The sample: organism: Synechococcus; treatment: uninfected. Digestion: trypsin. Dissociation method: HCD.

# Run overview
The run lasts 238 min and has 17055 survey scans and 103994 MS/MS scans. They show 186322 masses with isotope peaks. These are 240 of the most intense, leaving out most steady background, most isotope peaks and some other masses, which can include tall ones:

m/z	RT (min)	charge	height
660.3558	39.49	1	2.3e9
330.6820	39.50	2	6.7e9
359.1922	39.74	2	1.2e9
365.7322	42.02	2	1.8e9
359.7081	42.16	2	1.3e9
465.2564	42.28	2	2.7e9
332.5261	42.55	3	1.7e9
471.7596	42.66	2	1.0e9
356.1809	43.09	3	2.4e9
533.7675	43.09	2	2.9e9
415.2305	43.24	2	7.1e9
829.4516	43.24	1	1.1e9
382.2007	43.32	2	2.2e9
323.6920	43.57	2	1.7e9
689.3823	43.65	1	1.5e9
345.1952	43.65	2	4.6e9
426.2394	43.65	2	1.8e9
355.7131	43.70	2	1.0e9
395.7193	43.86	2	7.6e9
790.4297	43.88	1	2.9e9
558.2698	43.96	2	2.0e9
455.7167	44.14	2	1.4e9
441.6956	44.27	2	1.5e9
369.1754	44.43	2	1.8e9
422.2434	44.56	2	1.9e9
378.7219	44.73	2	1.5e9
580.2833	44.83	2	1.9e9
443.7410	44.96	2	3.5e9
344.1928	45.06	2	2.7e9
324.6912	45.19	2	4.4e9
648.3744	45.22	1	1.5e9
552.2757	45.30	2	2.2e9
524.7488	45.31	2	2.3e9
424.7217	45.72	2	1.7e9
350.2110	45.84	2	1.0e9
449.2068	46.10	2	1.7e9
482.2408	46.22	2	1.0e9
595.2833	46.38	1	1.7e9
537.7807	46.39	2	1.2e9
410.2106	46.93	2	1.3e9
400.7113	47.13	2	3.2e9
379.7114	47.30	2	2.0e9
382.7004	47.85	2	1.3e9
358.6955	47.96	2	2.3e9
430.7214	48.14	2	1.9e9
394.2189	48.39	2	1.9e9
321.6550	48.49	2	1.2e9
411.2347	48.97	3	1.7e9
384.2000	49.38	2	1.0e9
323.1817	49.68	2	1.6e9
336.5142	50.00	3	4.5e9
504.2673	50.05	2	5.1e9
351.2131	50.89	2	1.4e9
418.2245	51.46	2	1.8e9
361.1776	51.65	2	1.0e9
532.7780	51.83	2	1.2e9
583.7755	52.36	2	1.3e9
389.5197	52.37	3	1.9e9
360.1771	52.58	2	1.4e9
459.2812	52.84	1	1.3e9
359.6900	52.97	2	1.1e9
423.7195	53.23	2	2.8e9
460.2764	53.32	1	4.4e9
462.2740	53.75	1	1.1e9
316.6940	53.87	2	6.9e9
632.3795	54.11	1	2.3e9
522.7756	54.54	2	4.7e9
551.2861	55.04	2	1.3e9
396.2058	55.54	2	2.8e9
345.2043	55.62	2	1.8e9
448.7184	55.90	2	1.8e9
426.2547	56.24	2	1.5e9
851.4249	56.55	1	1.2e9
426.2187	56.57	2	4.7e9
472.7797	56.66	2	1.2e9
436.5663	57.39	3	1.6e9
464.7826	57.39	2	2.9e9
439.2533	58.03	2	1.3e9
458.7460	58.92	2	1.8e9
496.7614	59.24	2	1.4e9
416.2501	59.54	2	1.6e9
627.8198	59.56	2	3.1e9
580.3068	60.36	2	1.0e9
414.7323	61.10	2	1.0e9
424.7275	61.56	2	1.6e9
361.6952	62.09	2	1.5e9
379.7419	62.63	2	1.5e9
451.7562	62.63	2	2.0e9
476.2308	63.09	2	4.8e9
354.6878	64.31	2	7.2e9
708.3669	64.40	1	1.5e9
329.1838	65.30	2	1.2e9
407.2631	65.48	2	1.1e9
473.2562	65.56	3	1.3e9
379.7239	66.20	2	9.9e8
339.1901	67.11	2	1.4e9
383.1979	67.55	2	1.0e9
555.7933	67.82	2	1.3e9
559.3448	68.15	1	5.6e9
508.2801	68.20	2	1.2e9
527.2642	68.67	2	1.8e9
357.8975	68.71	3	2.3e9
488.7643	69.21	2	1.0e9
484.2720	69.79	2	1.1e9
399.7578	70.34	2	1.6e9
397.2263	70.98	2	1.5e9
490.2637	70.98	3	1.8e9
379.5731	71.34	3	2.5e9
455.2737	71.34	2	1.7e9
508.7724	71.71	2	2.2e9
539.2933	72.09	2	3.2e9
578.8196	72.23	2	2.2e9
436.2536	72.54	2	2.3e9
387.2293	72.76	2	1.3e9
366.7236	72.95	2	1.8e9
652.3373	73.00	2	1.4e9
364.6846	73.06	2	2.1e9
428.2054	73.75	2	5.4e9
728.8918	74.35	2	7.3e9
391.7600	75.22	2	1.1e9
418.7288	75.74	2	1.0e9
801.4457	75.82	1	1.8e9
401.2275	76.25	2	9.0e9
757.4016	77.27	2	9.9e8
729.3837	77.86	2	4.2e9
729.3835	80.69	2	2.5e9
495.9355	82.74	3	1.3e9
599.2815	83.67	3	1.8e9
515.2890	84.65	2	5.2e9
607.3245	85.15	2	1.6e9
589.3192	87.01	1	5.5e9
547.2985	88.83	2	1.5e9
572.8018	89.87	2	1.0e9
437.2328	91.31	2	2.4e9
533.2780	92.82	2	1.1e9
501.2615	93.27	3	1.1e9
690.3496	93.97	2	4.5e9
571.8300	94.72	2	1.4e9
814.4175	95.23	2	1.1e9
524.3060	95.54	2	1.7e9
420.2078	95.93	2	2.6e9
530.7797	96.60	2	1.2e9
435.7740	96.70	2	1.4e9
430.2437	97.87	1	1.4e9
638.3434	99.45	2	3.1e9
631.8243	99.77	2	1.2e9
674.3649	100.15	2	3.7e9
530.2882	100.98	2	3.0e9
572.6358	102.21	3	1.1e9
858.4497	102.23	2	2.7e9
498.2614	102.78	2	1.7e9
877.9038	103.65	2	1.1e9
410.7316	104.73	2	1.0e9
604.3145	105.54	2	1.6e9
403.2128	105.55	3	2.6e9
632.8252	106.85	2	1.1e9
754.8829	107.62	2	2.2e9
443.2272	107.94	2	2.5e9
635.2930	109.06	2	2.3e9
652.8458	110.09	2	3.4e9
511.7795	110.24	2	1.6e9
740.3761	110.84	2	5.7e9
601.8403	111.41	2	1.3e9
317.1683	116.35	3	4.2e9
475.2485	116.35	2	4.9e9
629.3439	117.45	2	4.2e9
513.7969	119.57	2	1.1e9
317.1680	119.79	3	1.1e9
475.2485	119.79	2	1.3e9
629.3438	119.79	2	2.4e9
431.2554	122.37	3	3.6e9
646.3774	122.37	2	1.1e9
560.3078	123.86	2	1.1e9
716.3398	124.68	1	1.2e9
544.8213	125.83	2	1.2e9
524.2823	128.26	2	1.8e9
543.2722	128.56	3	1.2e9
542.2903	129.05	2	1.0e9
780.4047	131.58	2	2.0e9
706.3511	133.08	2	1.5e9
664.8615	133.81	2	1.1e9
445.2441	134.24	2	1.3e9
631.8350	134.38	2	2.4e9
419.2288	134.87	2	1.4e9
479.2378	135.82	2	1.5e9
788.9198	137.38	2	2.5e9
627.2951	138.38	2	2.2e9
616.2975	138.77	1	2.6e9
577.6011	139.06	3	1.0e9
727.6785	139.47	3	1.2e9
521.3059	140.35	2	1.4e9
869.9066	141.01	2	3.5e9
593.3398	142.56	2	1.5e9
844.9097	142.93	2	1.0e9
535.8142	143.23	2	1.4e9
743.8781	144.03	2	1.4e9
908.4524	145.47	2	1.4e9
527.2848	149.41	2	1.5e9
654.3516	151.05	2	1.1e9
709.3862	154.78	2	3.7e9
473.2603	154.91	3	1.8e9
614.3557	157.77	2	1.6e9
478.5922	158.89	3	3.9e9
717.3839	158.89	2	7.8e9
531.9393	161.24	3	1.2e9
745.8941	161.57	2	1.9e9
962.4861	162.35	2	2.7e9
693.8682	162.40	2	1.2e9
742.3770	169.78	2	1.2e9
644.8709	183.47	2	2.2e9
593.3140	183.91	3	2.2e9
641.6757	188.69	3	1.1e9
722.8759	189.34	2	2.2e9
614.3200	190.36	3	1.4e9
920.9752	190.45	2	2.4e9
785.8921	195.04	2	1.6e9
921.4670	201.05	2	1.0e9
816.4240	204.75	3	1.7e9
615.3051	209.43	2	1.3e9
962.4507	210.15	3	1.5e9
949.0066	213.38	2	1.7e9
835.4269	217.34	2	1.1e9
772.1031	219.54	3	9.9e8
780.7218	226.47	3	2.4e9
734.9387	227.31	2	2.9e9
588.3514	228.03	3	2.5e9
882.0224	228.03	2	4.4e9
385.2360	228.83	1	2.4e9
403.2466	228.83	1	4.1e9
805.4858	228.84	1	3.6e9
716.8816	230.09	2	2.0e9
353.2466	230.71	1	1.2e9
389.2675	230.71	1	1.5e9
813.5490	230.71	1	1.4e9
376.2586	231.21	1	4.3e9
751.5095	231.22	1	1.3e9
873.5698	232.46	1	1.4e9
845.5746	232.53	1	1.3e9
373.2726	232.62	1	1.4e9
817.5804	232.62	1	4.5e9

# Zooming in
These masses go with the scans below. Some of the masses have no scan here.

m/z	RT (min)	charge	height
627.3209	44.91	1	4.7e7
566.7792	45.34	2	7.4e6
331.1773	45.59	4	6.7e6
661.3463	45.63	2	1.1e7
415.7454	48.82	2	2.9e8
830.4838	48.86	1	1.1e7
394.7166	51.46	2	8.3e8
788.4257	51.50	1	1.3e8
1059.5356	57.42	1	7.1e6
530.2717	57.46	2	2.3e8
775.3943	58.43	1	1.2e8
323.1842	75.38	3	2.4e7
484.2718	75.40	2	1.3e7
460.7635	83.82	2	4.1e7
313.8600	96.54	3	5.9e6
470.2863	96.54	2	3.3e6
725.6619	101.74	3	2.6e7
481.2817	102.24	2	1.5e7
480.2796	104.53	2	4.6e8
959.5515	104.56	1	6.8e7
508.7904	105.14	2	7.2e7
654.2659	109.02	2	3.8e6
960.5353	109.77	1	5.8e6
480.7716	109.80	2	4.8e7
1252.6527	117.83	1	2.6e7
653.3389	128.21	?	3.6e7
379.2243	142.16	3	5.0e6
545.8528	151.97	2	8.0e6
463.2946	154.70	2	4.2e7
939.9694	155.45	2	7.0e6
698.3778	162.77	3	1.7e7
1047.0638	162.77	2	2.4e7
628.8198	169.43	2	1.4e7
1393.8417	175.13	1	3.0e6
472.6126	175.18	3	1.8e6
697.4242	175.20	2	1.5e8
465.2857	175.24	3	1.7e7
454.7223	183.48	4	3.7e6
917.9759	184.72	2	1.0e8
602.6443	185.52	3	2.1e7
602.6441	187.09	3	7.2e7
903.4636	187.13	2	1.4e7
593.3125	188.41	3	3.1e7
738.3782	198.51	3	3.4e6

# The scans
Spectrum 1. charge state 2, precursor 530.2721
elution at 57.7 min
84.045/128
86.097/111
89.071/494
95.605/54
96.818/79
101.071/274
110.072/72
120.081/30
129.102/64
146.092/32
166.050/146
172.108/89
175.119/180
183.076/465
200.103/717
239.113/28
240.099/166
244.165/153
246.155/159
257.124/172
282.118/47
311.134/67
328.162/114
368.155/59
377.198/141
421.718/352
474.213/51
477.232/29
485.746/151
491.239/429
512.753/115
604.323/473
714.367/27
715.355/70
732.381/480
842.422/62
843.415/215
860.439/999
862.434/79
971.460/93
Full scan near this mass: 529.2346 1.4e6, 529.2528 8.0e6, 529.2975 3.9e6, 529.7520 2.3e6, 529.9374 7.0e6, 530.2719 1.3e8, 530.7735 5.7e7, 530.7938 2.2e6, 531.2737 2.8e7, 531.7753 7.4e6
Suggested sequence: AQQQLNMAR, 0.99
Annotated peaks: 175.119 is y1, 246.155 is y2, 377.198 is y3, 491.239 is y4, 604.323 is y5, 732.381 is y6, 860.439 is y7, 200.103 is b2, 328.162 is b3, 474.213 is y4-NH3, 715.355 is y6-NH3, 843.415 is y7-NH3, 183.076 is b2-NH3, 311.134 is b3-NH3, 172.108 is a2, 257.124 is QQ internal, 84.045 is Imm-Q-NH3, 86.097 is Imm-L/I, 101.071 is Imm-Q

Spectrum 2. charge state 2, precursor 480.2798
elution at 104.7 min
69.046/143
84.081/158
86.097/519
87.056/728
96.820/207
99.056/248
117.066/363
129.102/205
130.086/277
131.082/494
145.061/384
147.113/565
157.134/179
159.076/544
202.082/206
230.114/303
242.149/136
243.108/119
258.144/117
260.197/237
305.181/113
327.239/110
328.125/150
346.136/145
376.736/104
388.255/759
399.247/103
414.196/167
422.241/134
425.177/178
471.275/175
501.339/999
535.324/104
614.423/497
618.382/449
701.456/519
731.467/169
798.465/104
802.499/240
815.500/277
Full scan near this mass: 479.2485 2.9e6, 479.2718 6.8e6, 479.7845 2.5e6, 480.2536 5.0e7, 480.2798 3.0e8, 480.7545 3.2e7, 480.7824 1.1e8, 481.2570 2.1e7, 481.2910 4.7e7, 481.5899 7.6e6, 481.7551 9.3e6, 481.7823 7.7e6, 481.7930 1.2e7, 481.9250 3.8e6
Suggested sequence: GSNSLIGAIK, 0.99
Annotated peaks: 147.113 is y1, 260.197 is y2, 388.255 is y4, 501.339 is y5, 614.423 is y6, 701.456 is y7, 815.500 is y8, 145.061 is b2, 346.136 is b4, 129.102 is y1-H2O, 130.086 is y1-NH3, 798.465 is y8-NH3, 399.247 is y8-H2O++, 328.125 is b4-H2O, 117.066 is a2, 471.275 is p-H2O++, 202.082 is SN internal, 242.149 is IGA internal, 84.081 is Imm-K-NH3, 86.097 is Imm-L/I, 87.056 is Imm-N

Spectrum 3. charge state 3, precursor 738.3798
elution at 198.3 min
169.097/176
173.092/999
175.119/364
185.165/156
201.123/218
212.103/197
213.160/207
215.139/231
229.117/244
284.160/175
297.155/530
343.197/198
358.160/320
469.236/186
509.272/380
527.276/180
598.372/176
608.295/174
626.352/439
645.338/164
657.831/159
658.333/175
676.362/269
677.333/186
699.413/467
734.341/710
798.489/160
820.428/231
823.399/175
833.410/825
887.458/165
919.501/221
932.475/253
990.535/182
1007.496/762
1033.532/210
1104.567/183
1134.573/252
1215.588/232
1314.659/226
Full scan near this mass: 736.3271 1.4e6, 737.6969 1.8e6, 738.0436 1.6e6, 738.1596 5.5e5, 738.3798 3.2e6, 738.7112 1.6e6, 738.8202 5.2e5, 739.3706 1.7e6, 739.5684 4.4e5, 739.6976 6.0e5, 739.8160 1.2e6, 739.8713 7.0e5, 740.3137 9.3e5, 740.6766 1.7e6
Suggested sequence: NAFGFGGHNISLVLAGSTPAQPG as its M+1 isotope, 0.60 or none of these, 0.40
Annotated peaks: 173.092 is y2, 469.236 is y5, 1215.588 is b12, 608.295 is b12++, 1314.659 is b13, 657.831 is b13++, 658.333 is b13++ M+1

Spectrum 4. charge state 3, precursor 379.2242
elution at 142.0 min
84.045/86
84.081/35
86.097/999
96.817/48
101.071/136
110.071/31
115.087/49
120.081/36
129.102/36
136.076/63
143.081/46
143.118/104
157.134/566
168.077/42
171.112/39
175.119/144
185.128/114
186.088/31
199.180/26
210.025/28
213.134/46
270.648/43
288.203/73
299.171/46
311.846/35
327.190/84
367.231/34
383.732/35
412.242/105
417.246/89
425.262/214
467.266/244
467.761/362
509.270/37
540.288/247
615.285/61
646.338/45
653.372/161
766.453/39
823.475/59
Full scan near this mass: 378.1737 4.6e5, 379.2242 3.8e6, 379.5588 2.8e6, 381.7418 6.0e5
Suggested sequence: LQAGDHLLLR, 0.85 or none of these, 0.15
Annotated peaks: 175.119 is y1, 288.203 is y2, 766.453 is y6, 383.732 is y6++, 823.475 is y7, 412.242 is y7++, 84.045 is Imm-Q-NH3, 86.097 is Imm-L/I, 101.071 is Imm-Q, 110.071 is Imm-H

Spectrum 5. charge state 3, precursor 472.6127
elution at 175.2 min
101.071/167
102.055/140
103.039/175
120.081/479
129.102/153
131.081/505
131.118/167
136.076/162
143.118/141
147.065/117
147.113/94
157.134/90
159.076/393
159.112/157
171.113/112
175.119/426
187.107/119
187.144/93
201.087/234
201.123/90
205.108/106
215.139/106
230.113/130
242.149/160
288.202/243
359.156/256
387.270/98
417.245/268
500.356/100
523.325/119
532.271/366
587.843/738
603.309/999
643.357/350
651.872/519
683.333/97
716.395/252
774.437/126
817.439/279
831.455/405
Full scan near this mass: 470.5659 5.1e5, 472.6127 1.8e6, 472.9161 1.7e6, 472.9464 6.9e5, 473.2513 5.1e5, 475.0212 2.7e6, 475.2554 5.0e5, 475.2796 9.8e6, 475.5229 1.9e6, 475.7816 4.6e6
Suggested sequence: LQEILAPEIIVR with a sodium ion in place of a proton (+21.982 Da); the site is not settled, 0.35 or none of these, 0.65
Annotated peaks: 175.119 is y1, 387.270 is y3, 500.356 is y4, 587.843 is y10++, 651.872 is y11++, 242.149 is b2, 643.357 is y11-NH3++, 101.071 is Imm-Q, 102.055 is Imm-E

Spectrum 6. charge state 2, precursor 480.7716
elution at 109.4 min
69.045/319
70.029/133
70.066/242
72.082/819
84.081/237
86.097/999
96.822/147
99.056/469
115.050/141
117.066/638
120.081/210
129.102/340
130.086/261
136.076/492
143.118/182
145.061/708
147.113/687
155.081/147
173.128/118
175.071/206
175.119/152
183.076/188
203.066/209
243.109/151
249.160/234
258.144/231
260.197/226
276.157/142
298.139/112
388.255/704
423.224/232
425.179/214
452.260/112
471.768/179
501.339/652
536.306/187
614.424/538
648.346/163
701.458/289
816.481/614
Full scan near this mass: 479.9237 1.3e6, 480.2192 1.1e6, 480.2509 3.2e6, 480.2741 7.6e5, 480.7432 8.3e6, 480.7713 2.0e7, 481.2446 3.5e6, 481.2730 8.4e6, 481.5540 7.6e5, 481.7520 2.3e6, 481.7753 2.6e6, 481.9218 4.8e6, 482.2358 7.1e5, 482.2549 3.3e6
Against scan 2, this peptide measures about 0.98 Da heavier. Shared peaks include scan 2's b2, y1, y2, y4, y5, y6 and y7. Shifted by that mass: scan 2's y8 to 816.481.
Suggested sequence: GSN(+0.98)SLIGAIK, 0.99
Annotated peaks: 147.113 is y1, 260.197 is y2, 388.255 is y4, 501.339 is y5, 614.424 is y6, 701.458 is y7, 816.481 is y8, 452.260 is y9++, 145.061 is b2, 129.102 is y1-H2O, 130.086 is y1-NH3, 117.066 is a2, 471.768 is p-H2O++, 175.071 is SN(+0.98)-CO internal, 203.066 is SN(+0.98) internal, 84.081 is Imm-K-NH3, 86.097 is Imm-L/I

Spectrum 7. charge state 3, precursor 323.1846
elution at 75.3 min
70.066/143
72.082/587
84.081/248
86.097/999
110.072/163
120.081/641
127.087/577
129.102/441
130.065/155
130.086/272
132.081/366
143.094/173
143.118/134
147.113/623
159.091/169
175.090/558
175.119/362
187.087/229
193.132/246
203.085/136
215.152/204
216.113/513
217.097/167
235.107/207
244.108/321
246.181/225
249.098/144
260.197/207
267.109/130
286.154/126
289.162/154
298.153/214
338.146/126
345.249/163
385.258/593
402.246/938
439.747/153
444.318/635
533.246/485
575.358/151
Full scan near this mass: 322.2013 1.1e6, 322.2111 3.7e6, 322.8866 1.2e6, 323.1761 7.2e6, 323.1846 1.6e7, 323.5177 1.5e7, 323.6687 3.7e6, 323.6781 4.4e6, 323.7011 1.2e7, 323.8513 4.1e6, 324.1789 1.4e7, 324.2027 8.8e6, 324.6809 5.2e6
Suggested sequence: AEHWVVVK, 0.99
Annotated peaks: 147.113 is y1, 246.181 is y2, 345.249 is y3, 444.318 is y4, 338.146 is b3, 129.102 is y1-H2O, 130.086 is y1-NH3, 439.747 is y7-H2O++, 72.082 is Imm-V, 84.081 is Imm-K-NH3, 110.072 is Imm-H, 159.091 is Imm-W

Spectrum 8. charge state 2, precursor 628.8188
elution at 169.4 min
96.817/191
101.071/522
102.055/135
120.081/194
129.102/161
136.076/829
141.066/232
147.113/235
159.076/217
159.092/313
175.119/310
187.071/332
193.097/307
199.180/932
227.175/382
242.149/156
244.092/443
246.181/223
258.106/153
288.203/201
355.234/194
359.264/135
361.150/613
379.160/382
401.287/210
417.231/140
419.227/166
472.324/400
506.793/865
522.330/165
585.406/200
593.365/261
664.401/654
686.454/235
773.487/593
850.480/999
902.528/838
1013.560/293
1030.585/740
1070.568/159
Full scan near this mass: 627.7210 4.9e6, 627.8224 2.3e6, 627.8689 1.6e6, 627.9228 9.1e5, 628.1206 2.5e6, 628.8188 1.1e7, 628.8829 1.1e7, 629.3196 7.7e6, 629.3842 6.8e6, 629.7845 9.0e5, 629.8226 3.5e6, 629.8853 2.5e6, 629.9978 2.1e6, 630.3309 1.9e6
Suggested sequence: ADGYWAAYIVK, 0.99
Annotated peaks: 147.113 is y1, 246.181 is y2, 359.264 is y3, 522.330 is y4, 593.365 is y5, 664.401 is y6, 850.480 is y7, 1070.568 is y9, 187.071 is b2, 244.092 is b3, 129.102 is y1-H2O, 417.231 is y7-NH3++, 159.076 is a2, 419.227 is AAYI internal, 136.076 is Imm-Y, 159.092 is Imm-W
Probable second peptide in the scan: LLQESTLALLR (2+), giving 175.119 is y1, 227.175 is b2, 288.203 is y2, 355.234 is b3, 401.287 is y3, 472.324 is y4, 585.406 is y5, 686.454 is y6, 773.487 is y7, 902.528 is y8, 1030.585 is y9

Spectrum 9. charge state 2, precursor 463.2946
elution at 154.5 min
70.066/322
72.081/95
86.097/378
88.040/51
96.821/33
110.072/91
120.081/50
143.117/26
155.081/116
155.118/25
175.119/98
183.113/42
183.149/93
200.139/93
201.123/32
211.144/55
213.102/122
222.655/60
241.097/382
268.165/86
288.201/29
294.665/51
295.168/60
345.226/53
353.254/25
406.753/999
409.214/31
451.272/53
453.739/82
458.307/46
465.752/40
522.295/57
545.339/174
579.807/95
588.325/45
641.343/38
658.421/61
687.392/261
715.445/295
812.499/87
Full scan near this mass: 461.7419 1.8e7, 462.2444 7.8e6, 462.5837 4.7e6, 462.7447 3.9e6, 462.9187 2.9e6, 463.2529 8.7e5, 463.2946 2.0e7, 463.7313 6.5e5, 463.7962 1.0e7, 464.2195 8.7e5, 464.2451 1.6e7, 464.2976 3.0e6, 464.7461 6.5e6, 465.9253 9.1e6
Suggested sequence: LPGLSLGLR, 0.99
Annotated peaks: 175.119 is y1, 288.201 is y2, 345.226 is y3, 458.307 is y4, 545.339 is y5, 658.421 is y6, 715.445 is y7, 812.499 is y8, 406.753 is y8++, 211.144 is b2, 268.165 is b3, 183.149 is a2, 155.081 is PG internal, 183.113 is LS-H2O internal, 201.123 is LS internal, 70.066 is Imm-P, 86.097 is Imm-L/I

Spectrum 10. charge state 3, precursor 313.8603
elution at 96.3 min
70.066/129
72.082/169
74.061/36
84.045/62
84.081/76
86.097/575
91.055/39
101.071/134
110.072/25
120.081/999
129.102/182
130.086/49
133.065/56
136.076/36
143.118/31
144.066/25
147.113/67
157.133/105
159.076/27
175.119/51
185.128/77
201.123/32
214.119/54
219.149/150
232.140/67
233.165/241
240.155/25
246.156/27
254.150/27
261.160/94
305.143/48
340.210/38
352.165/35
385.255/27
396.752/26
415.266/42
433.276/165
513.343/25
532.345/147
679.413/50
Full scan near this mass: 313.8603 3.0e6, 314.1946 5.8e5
Suggested sequence: FLFVGTKK, 0.99
Annotated peaks: 147.113 is y1, 74.061 is y1++, 433.276 is y4, 532.345 is y5, 679.413 is y6, 340.210 is y6++, 396.752 is y7++, 261.160 is b2, 129.102 is y1-H2O, 130.086 is y1-NH3, 415.266 is y4-H2O, 233.165 is a2, 159.076 is GT internal, 72.082 is Imm-V, 84.081 is Imm-K-NH3, 86.097 is Imm-L/I, 120.081 is Imm-F

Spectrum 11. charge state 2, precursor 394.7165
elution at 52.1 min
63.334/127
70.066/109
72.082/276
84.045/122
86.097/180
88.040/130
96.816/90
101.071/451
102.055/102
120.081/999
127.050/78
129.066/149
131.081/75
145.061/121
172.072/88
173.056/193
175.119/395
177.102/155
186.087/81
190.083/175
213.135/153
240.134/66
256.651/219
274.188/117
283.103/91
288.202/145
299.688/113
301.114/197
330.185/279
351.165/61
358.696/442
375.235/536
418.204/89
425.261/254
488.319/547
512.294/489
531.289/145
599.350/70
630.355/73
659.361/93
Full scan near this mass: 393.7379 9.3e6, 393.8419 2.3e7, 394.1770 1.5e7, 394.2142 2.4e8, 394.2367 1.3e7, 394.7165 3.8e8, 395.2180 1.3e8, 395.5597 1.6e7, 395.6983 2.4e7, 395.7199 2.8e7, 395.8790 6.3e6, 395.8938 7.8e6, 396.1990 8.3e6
Suggested sequence: DGQITVR, 0.99
Annotated peaks: 175.119 is y1, 274.188 is y2, 375.235 is y3, 488.319 is y4, 173.056 is b2, 301.114 is b3, 599.350 is y5-NH3, 299.688 is y5-H2O++, 283.103 is b3-H2O, 88.040 is a1, 145.061 is a2, 72.082 is Imm-V, 84.045 is Imm-Q-NH3, 86.097 is Imm-L/I, 101.071 is Imm-Q

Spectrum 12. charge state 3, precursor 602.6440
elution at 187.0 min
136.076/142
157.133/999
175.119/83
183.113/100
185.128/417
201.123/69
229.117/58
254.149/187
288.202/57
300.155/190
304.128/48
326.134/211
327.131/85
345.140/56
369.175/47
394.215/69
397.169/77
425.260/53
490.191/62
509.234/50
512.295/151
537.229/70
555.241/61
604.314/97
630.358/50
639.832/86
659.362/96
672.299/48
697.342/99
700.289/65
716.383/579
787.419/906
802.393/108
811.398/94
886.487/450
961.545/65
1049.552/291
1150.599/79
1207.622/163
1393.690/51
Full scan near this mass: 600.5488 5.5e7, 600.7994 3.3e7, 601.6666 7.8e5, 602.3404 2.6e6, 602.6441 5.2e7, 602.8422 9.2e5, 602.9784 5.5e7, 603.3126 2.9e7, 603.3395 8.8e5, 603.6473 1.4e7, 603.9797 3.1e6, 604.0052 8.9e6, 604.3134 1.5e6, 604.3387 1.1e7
Suggested sequence: ALS(+27.99)IDAGTYVAGFSHLR, 0.85 or none of these, 0.15
Annotated peaks: 175.119 is y1, 288.202 is y2, 425.260 is y3, 512.295 is y4, 659.362 is y5, 716.383 is y6, 787.419 is y7, 394.215 is y7++, 886.487 is y8, 1049.552 is y9, 1150.599 is y10, 1207.622 is y11, 604.314 is y11++, 639.832 is y12++, 1393.690 is y13, 697.342 is y13++, 811.398 is y15++, 185.128 is b2, 300.155 is b3, 802.393 is y15-H2O++, 157.133 is a2, 201.123 is LS(+27.99)-CO internal, 229.117 is LS(+27.99) internal, 345.140 is DAGT internal, 136.076 is Imm-Y

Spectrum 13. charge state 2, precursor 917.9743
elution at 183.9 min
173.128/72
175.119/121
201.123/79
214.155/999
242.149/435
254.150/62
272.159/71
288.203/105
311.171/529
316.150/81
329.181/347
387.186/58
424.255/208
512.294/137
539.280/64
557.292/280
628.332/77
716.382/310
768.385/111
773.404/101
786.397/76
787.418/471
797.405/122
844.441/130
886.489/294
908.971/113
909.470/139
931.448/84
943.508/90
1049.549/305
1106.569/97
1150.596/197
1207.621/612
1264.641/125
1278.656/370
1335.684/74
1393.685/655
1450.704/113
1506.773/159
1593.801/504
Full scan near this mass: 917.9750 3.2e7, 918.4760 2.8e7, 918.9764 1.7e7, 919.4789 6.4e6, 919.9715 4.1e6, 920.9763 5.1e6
Relative to scan 12, the neutral mass is about 29.02 Da heavier. The peaks in common include scan 12's y4, y6, y7, y8, y9, y10, y11 and y13. Shifted by that mass: scan 12's b3 to 329.181.
Suggested sequence: (+57.02)-ALSIDAGTYVAGFSHLR, 0.60 or none of these, 0.40
Annotated peaks: 175.119 is y1, 288.203 is y2, 512.294 is y4, 716.382 is y6, 787.418 is y7, 886.489 is y8, 1049.549 is y9, 1150.596 is y10, 1207.621 is y11, 1278.656 is y12, 1393.685 is y13, 1506.773 is y14, 1593.801 is y15, 797.405 is y15++, 242.149 is b2, 329.181 is b3, 557.292 is b5, 628.332 is b6, 786.397 is b8, 311.171 is b3-H2O, 424.255 is b4-H2O, 539.280 is b5-H2O, 768.385 is b8-H2O, 931.448 is b9-H2O, 214.155 is a2, 908.971 is p-H2O++, 909.470 is p-NH3++, 173.128 is LS-CO internal, 201.123 is LS internal, 316.150 is SID internal, 387.186 is SIDA internal

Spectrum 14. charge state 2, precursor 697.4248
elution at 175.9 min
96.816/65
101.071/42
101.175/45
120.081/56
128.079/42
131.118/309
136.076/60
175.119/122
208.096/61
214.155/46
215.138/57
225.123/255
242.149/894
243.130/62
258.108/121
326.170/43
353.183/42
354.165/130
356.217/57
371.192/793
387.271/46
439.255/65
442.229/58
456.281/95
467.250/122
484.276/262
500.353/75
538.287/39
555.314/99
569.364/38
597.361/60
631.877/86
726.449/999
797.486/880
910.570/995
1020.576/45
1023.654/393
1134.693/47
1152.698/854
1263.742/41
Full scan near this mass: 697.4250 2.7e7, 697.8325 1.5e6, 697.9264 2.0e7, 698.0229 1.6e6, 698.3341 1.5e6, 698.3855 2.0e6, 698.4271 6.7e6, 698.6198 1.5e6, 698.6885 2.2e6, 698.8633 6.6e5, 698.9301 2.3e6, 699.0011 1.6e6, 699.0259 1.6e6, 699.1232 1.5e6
Suggested sequence: LQEILAPEIIVR, 0.99
Annotated peaks: 175.119 is y1, 387.271 is y3, 500.353 is y4, 726.449 is y6, 797.486 is y7, 910.570 is y8, 1023.654 is y9, 1152.698 is y10, 242.149 is b2, 371.192 is b3, 484.276 is b4, 597.361 is b5, 1134.693 is y10-H2O, 631.877 is y11-H2O++, 225.123 is b2-NH3, 353.183 is b3-H2O, 354.165 is b3-NH3, 467.250 is b4-NH3, 214.155 is a2, 456.281 is a4, 569.364 is a5, 258.108 is QE internal, 356.217 is EIL internal, 101.071 is Imm-Q

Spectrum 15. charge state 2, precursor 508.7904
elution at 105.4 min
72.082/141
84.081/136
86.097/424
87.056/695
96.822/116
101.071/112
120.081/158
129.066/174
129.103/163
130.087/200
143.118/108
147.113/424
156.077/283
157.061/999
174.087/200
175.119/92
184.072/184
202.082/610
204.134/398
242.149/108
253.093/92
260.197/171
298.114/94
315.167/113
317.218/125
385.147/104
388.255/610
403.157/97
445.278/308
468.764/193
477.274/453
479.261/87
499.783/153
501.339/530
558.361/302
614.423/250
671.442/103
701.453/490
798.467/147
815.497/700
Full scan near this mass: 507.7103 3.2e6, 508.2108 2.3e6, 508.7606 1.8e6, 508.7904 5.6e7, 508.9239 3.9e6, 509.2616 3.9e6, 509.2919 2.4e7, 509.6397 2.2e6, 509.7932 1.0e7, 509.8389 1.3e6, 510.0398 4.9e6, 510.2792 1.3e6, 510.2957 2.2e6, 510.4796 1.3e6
Against scan 2, this peptide measures about 57.02 Da heavier. Shared peaks include that scan's y1, y2, y4, y5, y6, y7 and y8. Moved by the same mass: that scan's b2 to 202.082, b4 to 403.157.
Suggested sequence: (+57.02)-GSNSLIGAIK, 0.65 or none of these, 0.35
Annotated peaks: 147.113 is y1, 260.197 is y2, 388.255 is y4, 501.339 is y5, 614.423 is y6, 701.453 is y7, 815.497 is y8, 202.082 is b2, 403.157 is b4, 129.103 is y1-H2O, 130.087 is y1-NH3, 798.467 is y8-NH3, 184.072 is b2-H2O, 298.114 is b3-H2O, 385.147 is b4-H2O, 87.056 is a1, 174.087 is a2, 499.783 is p-H2O++, 101.071 is GA-CO internal, 129.066 is GA internal, 242.149 is IGA internal, 315.167 is NSL internal, 84.081 is Imm-K-NH3, 86.097 is Imm-L/I

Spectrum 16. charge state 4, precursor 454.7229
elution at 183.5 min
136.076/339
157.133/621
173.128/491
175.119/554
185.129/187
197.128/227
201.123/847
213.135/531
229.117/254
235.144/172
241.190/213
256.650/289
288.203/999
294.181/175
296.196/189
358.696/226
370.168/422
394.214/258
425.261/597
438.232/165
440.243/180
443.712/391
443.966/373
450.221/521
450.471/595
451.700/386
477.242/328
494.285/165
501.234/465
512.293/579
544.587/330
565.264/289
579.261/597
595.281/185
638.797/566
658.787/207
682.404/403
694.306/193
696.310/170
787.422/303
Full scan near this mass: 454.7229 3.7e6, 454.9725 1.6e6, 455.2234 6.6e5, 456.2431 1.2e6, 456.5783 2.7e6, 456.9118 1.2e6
Suggested sequence: ALSIDAGTYVAGFSHLR plus a calcium ion in place of two protons (+37.947 Da), site not determined, 0.40 or none of these, 0.60
Annotated peaks: 175.119 is y1, 288.203 is y2, 425.261 is y3, 213.135 is y3++, 512.293 is y4, 256.650 is y4++, 358.696 is y6++, 787.422 is y7, 394.214 is y7++, 544.587 is y15+++, 185.129 is b2, 494.285 is y4-H2O, 157.133 is a2, 450.221 is p-H2O++++, 450.471 is p-NH3++++, 173.128 is LS-CO internal, 201.123 is LS internal, 136.076 is Imm-Y

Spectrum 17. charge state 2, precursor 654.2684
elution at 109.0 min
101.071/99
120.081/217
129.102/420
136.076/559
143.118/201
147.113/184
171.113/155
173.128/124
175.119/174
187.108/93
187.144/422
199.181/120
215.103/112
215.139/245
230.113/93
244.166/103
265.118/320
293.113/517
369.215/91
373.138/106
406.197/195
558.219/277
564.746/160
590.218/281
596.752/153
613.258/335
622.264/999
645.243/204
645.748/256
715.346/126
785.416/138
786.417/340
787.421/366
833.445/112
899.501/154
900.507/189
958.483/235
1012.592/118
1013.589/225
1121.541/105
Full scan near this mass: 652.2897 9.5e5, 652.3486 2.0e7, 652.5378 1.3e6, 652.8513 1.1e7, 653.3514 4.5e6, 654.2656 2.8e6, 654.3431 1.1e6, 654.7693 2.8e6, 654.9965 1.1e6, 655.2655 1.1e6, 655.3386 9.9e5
Suggested sequence: unknown

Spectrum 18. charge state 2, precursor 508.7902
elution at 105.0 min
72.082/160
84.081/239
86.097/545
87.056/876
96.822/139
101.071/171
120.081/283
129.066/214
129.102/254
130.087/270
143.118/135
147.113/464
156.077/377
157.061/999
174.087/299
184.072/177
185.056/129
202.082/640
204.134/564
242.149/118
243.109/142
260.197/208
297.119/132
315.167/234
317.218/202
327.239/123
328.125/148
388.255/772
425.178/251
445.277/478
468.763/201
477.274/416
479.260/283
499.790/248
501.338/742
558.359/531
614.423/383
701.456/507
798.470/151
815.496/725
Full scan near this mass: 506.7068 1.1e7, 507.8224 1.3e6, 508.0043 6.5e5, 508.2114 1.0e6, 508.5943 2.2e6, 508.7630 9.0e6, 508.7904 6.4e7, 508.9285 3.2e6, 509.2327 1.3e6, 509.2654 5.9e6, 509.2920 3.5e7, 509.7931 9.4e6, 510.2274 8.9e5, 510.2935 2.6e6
Relative to scan 2, this peptide measures about 57.02 Da heavier. Shared peaks include that scan's y1, y2, y4, y5, y6, y7 and y8. Shifted by that mass: scan 2's b2 to 202.082.
Suggested sequence: (+57.02)-GSNSLIGAIK, 0.65 or none of these, 0.35
Annotated peaks: 147.113 is y1, 260.197 is y2, 388.255 is y4, 501.338 is y5, 614.423 is y6, 701.456 is y7, 815.496 is y8, 202.082 is b2, 129.102 is y1-H2O, 130.087 is y1-NH3, 798.470 is y8-NH3, 184.072 is b2-H2O, 87.056 is a1, 174.087 is a2, 499.790 is p-H2O++, 101.071 is GA-CO internal, 129.066 is GA internal, 242.149 is IGA internal, 315.167 is NSL internal, 84.081 is Imm-K-NH3, 86.097 is Imm-L/I

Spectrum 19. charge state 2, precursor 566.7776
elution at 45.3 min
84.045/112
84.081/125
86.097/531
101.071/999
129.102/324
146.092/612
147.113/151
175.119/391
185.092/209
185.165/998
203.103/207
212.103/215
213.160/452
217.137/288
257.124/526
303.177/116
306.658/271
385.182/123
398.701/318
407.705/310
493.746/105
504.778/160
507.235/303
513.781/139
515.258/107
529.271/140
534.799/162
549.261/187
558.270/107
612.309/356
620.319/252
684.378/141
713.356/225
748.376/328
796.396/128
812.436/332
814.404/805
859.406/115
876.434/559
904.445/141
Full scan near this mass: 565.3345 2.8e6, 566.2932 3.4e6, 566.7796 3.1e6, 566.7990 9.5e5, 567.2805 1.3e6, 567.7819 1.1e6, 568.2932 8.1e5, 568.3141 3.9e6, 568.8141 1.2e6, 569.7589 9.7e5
Suggested sequence: (+57.02)-AQQQLNM(+15.99)AR, 0.70 or none of these, 0.30
Annotated peaks: 175.119 is y1, 507.235 is y4, 620.319 is y5, 748.376 is y6, 876.434 is y7, 257.124 is b2, 385.182 is b3, 684.378 is y6-CH4SO, 812.436 is y7-CH4SO, 859.406 is y7-NH3, 101.071 is a1, 558.270 is p-NH3++, 84.045 is Imm-Q-NH3, 86.097 is Imm-L/I

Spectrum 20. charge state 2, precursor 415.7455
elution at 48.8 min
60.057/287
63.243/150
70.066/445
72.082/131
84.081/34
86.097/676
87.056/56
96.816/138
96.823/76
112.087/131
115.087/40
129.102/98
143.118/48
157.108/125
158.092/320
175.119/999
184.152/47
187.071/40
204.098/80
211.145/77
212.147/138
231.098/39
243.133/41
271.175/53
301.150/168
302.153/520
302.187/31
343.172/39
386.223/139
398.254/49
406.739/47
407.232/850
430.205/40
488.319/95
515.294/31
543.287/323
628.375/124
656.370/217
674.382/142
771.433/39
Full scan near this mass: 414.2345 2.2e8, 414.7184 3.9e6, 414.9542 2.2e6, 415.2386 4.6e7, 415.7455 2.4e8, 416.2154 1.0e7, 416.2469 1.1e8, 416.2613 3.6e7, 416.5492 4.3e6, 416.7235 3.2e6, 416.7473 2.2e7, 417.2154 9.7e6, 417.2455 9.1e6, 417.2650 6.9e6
Suggested sequence: RGESLIR, 0.99
Annotated peaks: 175.119 is y1, 488.319 is y4, 674.382 is y6, 343.172 is b3, 430.205 is b4, 543.287 is b5, 656.370 is b6, 157.108 is y1-H2O, 158.092 is y1-NH3, 271.175 is y2-NH3, 515.294 is a5, 628.375 is a6, 406.739 is p-H2O++, 407.232 is p-NH3++, 187.071 is GE internal, 86.097 is Imm-L/I, 112.087 is Imm-R-NH3

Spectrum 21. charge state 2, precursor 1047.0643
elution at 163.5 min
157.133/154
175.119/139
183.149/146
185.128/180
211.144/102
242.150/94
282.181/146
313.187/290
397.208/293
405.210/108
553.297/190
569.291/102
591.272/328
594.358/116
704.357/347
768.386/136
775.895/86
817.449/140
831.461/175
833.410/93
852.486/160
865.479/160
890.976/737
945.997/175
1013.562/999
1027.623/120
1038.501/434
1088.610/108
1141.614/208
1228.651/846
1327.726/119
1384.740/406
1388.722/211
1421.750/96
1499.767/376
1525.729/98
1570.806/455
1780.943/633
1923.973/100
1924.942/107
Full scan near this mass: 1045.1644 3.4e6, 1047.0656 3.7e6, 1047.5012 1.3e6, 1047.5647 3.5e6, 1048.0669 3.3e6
Suggested sequence: ALQPIADGVSQPVILGETER, 0.99
Annotated peaks: 175.119 is y1, 405.210 is y3, 591.272 is y5, 704.357 is y6, 817.449 is y7, 1013.562 is y9, 1141.614 is y10, 1228.651 is y11, 1327.726 is y12, 1384.740 is y13, 1499.767 is y14, 1570.806 is y15, 1780.943 is y17, 890.976 is y17++, 185.128 is b2, 313.187 is b3, 594.358 is b6, 865.479 is b9, 945.997 is y18-H2O++, 157.133 is a2, 183.149 is PI-CO internal, 211.144 is PI internal, 242.150 is LQ internal, 282.181 is PIA internal, 397.208 is PIAD internal, 553.297 is PIADGV internal

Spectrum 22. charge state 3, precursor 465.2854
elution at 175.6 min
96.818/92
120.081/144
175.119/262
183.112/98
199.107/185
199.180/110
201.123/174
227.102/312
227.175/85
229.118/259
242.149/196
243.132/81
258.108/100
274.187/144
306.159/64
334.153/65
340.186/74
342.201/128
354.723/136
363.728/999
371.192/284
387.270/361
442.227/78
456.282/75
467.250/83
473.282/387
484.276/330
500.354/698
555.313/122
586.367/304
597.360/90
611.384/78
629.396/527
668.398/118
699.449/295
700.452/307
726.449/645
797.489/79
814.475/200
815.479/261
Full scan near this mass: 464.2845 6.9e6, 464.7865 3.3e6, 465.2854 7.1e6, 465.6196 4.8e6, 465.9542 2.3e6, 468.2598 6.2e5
The same neutral mass as scan 14, at another charge and at about the same time. Recurring here: scan 14's b3, b4, b5, y1, y3, y4, y6 and y7.
Suggested sequence: LQEILAPEIIVR, 0.99
Annotated peaks: 175.119 is y1, 274.187 is y2, 387.270 is y3, 500.354 is y4, 629.396 is y5, 726.449 is y6, 363.728 is y6++, 797.489 is y7, 242.149 is b2, 371.192 is b3, 484.276 is b4, 597.360 is b5, 668.398 is b6, 611.384 is y5-H2O, 354.723 is y6-H2O++, 467.250 is b4-NH3, 456.282 is a4, 199.107 is PE-CO internal, 199.180 is IL-CO internal, 227.102 is PE internal, 227.175 is IL internal, 243.132 is EI internal, 258.108 is QE internal, 340.186 is PEI internal

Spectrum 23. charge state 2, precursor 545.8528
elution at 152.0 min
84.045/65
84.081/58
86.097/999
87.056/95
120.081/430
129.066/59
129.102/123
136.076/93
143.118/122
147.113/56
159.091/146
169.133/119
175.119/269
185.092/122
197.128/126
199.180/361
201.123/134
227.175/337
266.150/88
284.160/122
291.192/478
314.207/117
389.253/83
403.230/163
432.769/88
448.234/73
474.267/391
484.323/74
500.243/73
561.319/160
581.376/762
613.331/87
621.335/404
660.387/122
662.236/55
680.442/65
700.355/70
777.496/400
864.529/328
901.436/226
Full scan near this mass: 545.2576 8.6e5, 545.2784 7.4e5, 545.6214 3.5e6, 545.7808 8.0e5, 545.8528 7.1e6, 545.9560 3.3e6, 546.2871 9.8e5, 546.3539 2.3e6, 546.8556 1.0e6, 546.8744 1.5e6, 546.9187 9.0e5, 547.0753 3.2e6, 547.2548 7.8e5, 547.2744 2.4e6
Suggested sequence: LLSPVPPVLR, 0.99
Annotated peaks: 175.119 is y1, 484.323 is y4, 581.376 is y5, 291.192 is y5++, 680.442 is y6, 777.496 is y7, 389.253 is y7++, 864.529 is y8, 432.769 is y8++, 227.175 is b2, 314.207 is b3, 199.180 is a2, 169.133 is PV-CO internal, 185.092 is SP internal, 197.128 is PV internal, 201.123 is LS internal, 266.150 is SPV-H2O internal, 284.160 is SPV internal, 86.097 is Imm-L/I

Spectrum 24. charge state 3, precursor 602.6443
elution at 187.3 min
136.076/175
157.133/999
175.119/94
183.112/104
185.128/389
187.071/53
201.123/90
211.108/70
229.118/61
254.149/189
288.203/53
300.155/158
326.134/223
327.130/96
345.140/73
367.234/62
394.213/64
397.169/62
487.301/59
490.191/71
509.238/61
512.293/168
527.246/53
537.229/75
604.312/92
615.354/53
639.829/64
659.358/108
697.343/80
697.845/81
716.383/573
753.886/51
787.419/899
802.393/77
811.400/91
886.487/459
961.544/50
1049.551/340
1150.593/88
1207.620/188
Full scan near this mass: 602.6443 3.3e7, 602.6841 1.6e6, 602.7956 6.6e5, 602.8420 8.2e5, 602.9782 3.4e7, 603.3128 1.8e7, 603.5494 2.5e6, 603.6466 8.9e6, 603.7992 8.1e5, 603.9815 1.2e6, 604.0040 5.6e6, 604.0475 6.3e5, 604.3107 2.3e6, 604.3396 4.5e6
Same precursor as scan 12 and at about the same time. The peaks in common include scan 12's y8, y9, y10, y11, y11++, y12++, y13++ and y15++.
Suggested sequence: ALS(+27.99)IDAGTYVAGFSHLR, 0.90
Annotated peaks: 175.119 is y1, 288.203 is y2, 512.293 is y4, 659.358 is y5, 716.383 is y6, 787.419 is y7, 394.213 is y7++, 886.487 is y8, 1049.551 is y9, 1150.593 is y10, 1207.620 is y11, 604.312 is y11++, 639.829 is y12++, 697.343 is y13++, 753.886 is y14++, 811.400 is y15++, 185.128 is b2, 300.155 is b3, 802.393 is y15-H2O++, 157.133 is a2, 187.071 is DA internal, 201.123 is LS(+27.99)-CO internal, 211.108 is LS(+27.99)-H2O internal, 229.118 is LS(+27.99) internal, 345.140 is DAGT internal, 136.076 is Imm-Y, 697.845 is y13++ M+1

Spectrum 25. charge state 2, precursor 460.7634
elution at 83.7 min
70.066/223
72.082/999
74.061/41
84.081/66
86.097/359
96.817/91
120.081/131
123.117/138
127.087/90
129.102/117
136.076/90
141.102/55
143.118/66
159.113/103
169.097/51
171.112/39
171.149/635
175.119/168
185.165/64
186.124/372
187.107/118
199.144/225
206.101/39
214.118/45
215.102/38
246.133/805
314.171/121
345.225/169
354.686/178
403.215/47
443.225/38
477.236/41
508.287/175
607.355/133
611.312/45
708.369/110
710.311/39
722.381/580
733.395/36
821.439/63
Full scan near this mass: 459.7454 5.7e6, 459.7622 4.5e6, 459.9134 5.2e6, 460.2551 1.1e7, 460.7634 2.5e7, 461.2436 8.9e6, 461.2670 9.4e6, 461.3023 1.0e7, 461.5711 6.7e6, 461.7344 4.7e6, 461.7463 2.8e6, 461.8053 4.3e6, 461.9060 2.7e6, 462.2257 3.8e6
Suggested sequence: VVDVYVAR, 0.99
Annotated peaks: 175.119 is y1, 345.225 is y3, 508.287 is y4, 607.355 is y5, 722.381 is y6, 199.144 is b2, 314.171 is b3, 246.133 is y4-NH3++, 171.149 is a2, 143.118 is VA-CO internal, 171.112 is VA internal, 187.107 is VD-CO internal, 215.102 is VD internal, 477.236 is VDVY internal, 72.082 is Imm-V, 136.076 is Imm-Y

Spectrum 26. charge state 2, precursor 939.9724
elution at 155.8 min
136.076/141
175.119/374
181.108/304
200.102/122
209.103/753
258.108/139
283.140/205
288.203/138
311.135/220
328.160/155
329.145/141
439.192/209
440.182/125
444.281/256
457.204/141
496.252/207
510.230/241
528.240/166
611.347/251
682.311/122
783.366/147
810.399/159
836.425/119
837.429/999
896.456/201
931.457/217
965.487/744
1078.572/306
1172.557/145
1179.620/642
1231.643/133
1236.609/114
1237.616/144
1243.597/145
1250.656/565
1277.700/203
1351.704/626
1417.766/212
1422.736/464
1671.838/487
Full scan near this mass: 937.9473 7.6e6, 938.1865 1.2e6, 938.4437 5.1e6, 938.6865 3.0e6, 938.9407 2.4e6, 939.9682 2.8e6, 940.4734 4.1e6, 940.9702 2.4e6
Suggested sequence: EAGAQATATIQPMLSYAR, 0.99
Annotated peaks: 175.119 is y1, 496.252 is y4, 837.429 is y7, 965.487 is y8, 1078.572 is y9, 1179.620 is y10, 1250.656 is y11, 1351.704 is y12, 1422.736 is y13, 258.108 is b3, 329.145 is b4, 457.204 is b5, 528.240 is b6, 311.135 is b4-H2O, 439.192 is b5-H2O, 440.182 is b5-NH3, 510.230 is b6-H2O, 682.311 is b8-H2O, 783.366 is b9-H2O, 931.457 is p-NH3++, 200.102 is AQ internal, 328.160 is AGAQ internal, 136.076 is Imm-Y
Probable second peptide in the scan: HAPAFLAFTNPTTNSYK (2+), giving 209.103 is b2, 810.399 is y7, 1172.557 is y10, 1243.597 is y11, 1671.838 is y15

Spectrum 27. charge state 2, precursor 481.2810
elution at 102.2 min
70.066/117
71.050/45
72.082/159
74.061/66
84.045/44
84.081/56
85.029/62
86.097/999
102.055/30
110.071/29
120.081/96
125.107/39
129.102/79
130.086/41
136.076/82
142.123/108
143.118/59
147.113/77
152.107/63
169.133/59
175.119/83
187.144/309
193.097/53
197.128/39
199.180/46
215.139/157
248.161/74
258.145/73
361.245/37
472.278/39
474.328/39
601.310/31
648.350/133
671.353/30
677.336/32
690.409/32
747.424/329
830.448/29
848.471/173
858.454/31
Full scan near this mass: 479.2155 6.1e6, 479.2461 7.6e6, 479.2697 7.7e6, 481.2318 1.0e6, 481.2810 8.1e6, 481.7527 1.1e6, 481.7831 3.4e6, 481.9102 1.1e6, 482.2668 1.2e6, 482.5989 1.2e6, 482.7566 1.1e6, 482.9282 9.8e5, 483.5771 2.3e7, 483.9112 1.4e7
Suggested sequence: LTGTDLLTK, 0.99
Annotated peaks: 147.113 is y1, 248.161 is y2, 361.245 is y3, 474.328 is y4, 690.409 is y6, 747.424 is y7, 848.471 is y8, 215.139 is b2, 129.102 is y1-H2O, 130.086 is y1-NH3, 197.128 is b2-H2O, 187.144 is a2, 472.278 is p-H2O++, 74.061 is Imm-T, 84.081 is Imm-K-NH3, 86.097 is Imm-L/I

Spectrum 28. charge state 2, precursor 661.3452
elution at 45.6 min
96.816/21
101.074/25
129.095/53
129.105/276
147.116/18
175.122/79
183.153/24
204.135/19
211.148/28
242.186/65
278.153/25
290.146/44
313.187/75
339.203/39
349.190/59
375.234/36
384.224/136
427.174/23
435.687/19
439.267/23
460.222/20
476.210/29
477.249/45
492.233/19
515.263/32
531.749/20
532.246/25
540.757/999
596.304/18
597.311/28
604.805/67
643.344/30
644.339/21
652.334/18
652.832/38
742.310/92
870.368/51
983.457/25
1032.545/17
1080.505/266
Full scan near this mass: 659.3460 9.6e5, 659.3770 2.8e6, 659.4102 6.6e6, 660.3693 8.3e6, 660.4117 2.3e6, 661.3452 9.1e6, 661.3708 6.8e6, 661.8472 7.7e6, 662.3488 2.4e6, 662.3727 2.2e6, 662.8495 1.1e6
Suggested sequence: LKPLQHEGEDR, 0.99
Annotated peaks: 290.146 is y2, 476.210 is y4, 742.310 is y6, 870.368 is y7, 435.687 is y7++, 983.457 is y8, 492.233 is y8++, 1080.505 is y9, 540.757 is y9++, 604.805 is y10++, 242.186 is b2, 1032.545 is b9, 427.174 is y7-NH3++, 531.749 is y9-H2O++, 532.246 is y9-NH3++, 652.334 is p-H2O++, 652.832 is p-NH3++, 339.203 is PLQ internal

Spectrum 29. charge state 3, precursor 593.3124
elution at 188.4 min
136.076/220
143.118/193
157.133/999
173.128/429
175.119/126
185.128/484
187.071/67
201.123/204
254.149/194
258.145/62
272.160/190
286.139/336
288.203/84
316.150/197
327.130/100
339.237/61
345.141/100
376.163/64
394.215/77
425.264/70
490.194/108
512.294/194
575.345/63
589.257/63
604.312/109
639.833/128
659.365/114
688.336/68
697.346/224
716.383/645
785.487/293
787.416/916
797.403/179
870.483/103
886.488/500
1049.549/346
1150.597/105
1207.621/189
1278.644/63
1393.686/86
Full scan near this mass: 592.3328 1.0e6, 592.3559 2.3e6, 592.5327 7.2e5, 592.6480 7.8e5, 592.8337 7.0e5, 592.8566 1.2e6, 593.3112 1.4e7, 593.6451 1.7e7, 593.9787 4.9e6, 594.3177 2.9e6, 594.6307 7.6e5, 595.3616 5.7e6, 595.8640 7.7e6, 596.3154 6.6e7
Against scan 12, the neutral mass is about 27.99 Da lighter. The peaks in common include that scan's y8, y9, y10, y11, y11++, y12++, y13 and y13++. Shifted by that mass, divided by the ion's charge: scan 12's b3 to 272.160, y15++ to 797.403.
Suggested sequence: ALSIDAGTYVAGFSHLR, 0.99
Annotated peaks: 175.119 is y1, 288.203 is y2, 425.264 is y3, 512.294 is y4, 659.365 is y5, 716.383 is y6, 787.416 is y7, 394.215 is y7++, 886.488 is y8, 1049.549 is y9, 1150.597 is y10, 1207.621 is y11, 604.312 is y11++, 639.833 is y12++, 1393.686 is y13, 697.346 is y13++, 797.403 is y15++, 185.128 is b2, 272.160 is b3, 688.336 is y13-H2O++, 254.149 is b3-H2O, 157.133 is a2, 173.128 is LS-CO internal, 187.071 is DA internal, 201.123 is LS internal, 316.150 is SID internal, 345.141 is DAGT internal, 136.076 is Imm-Y

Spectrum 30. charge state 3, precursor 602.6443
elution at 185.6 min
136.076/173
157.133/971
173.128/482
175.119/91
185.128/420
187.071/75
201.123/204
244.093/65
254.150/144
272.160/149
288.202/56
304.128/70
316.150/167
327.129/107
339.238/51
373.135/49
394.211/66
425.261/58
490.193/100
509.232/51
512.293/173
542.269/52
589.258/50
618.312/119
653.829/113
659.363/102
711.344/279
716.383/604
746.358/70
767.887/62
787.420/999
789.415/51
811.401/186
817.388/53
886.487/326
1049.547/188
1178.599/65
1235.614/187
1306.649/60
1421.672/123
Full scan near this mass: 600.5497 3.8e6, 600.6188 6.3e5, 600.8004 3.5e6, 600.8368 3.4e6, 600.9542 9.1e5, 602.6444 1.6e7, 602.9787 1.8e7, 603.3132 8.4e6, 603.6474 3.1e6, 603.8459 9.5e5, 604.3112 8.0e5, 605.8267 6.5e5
The same precursor as scan 24, but 2 min earlier. A modification may sit on another residue here, which would move the fragments between the two sites. The peaks in common include scan 24's y4, y5, y6, y7, y7++, y8, y9 and y15++.
Suggested sequence: ALSIDAGT(+27.99)YVAGFSHLR, 0.90
Annotated peaks: 175.119 is y1, 288.202 is y2, 425.261 is y3, 512.293 is y4, 659.363 is y5, 716.383 is y6, 787.420 is y7, 394.211 is y7++, 886.487 is y8, 1049.547 is y9, 1178.599 is y10, 1235.614 is y11, 618.312 is y11++, 1306.649 is y12, 653.829 is y12++, 1421.672 is y13, 711.344 is y13++, 767.887 is y14++, 811.401 is y15++, 185.128 is b2, 272.160 is b3, 254.150 is b3-H2O, 157.133 is a2, 173.128 is LS-CO internal, 187.071 is DA internal, 201.123 is LS internal, 244.093 is DAG internal, 316.150 is SID internal, 373.135 is DAGT(+27.99) internal, 136.076 is Imm-Y

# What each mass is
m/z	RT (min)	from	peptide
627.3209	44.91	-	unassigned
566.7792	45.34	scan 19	(+57.02)-AQQQLNM(+15.99)AR (uncertain)
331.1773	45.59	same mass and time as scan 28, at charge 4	LKPLQHEGEDR
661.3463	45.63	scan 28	LKPLQHEGEDR
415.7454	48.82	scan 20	RGESLIR
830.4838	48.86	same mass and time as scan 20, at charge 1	RGESLIR
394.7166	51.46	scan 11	DGQITVR
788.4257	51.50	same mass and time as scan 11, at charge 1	DGQITVR
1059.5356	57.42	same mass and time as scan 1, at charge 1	AQQQLNMAR
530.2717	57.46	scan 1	AQQQLNMAR
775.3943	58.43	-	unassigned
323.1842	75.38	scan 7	AEHWVVVK
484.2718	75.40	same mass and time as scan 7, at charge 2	AEHWVVVK
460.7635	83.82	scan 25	VVDVYVAR
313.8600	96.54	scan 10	FLFVGTKK
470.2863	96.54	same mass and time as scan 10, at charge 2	FLFVGTKK
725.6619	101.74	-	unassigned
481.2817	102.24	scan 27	LTGTDLLTK
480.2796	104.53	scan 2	GSNSLIGAIK
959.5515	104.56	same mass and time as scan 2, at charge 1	GSNSLIGAIK
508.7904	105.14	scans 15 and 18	(+57.02)-GSNSLIGAIK (uncertain)
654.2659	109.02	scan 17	unassigned
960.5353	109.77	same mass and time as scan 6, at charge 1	GSN(+0.98)SLIGAIK
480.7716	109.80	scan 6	GSN(+0.98)SLIGAIK
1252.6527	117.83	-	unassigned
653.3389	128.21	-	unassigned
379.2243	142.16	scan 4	LQAGDHLLLR
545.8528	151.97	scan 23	LLSPVPPVLR
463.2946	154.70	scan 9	LPGLSLGLR
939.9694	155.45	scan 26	EAGAQATATIQPMLSYAR
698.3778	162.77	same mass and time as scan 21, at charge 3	ALQPIADGVSQPVILGETER
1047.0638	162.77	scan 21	ALQPIADGVSQPVILGETER
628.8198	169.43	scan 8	ADGYWAAYIVK
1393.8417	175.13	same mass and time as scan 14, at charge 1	LQEILAPEIIVR
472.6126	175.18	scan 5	LQEILAPEIIVR, carrying a sodium ion in place of a proton (+21.982 Da) at an undetermined site (only a guess)
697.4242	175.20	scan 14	LQEILAPEIIVR
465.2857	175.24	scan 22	LQEILAPEIIVR
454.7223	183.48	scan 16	ALSIDAGTYVAGFSHLR plus a calcium ion in place of two protons (+37.947 Da), site not determined (only a guess)
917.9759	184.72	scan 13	(+57.02)-ALSIDAGTYVAGFSHLR (uncertain)
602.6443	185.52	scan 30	ALSIDAGT(+27.99)YVAGFSHLR
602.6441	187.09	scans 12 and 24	ALS(+27.99)IDAGTYVAGFSHLR
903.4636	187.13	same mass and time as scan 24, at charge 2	ALS(+27.99)IDAGTYVAGFSHLR
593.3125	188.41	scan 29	ALSIDAGTYVAGFSHLR
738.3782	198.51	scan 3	NAFGFGGHNISLVLAGSTPAQPG as its M+1 isotope (uncertain)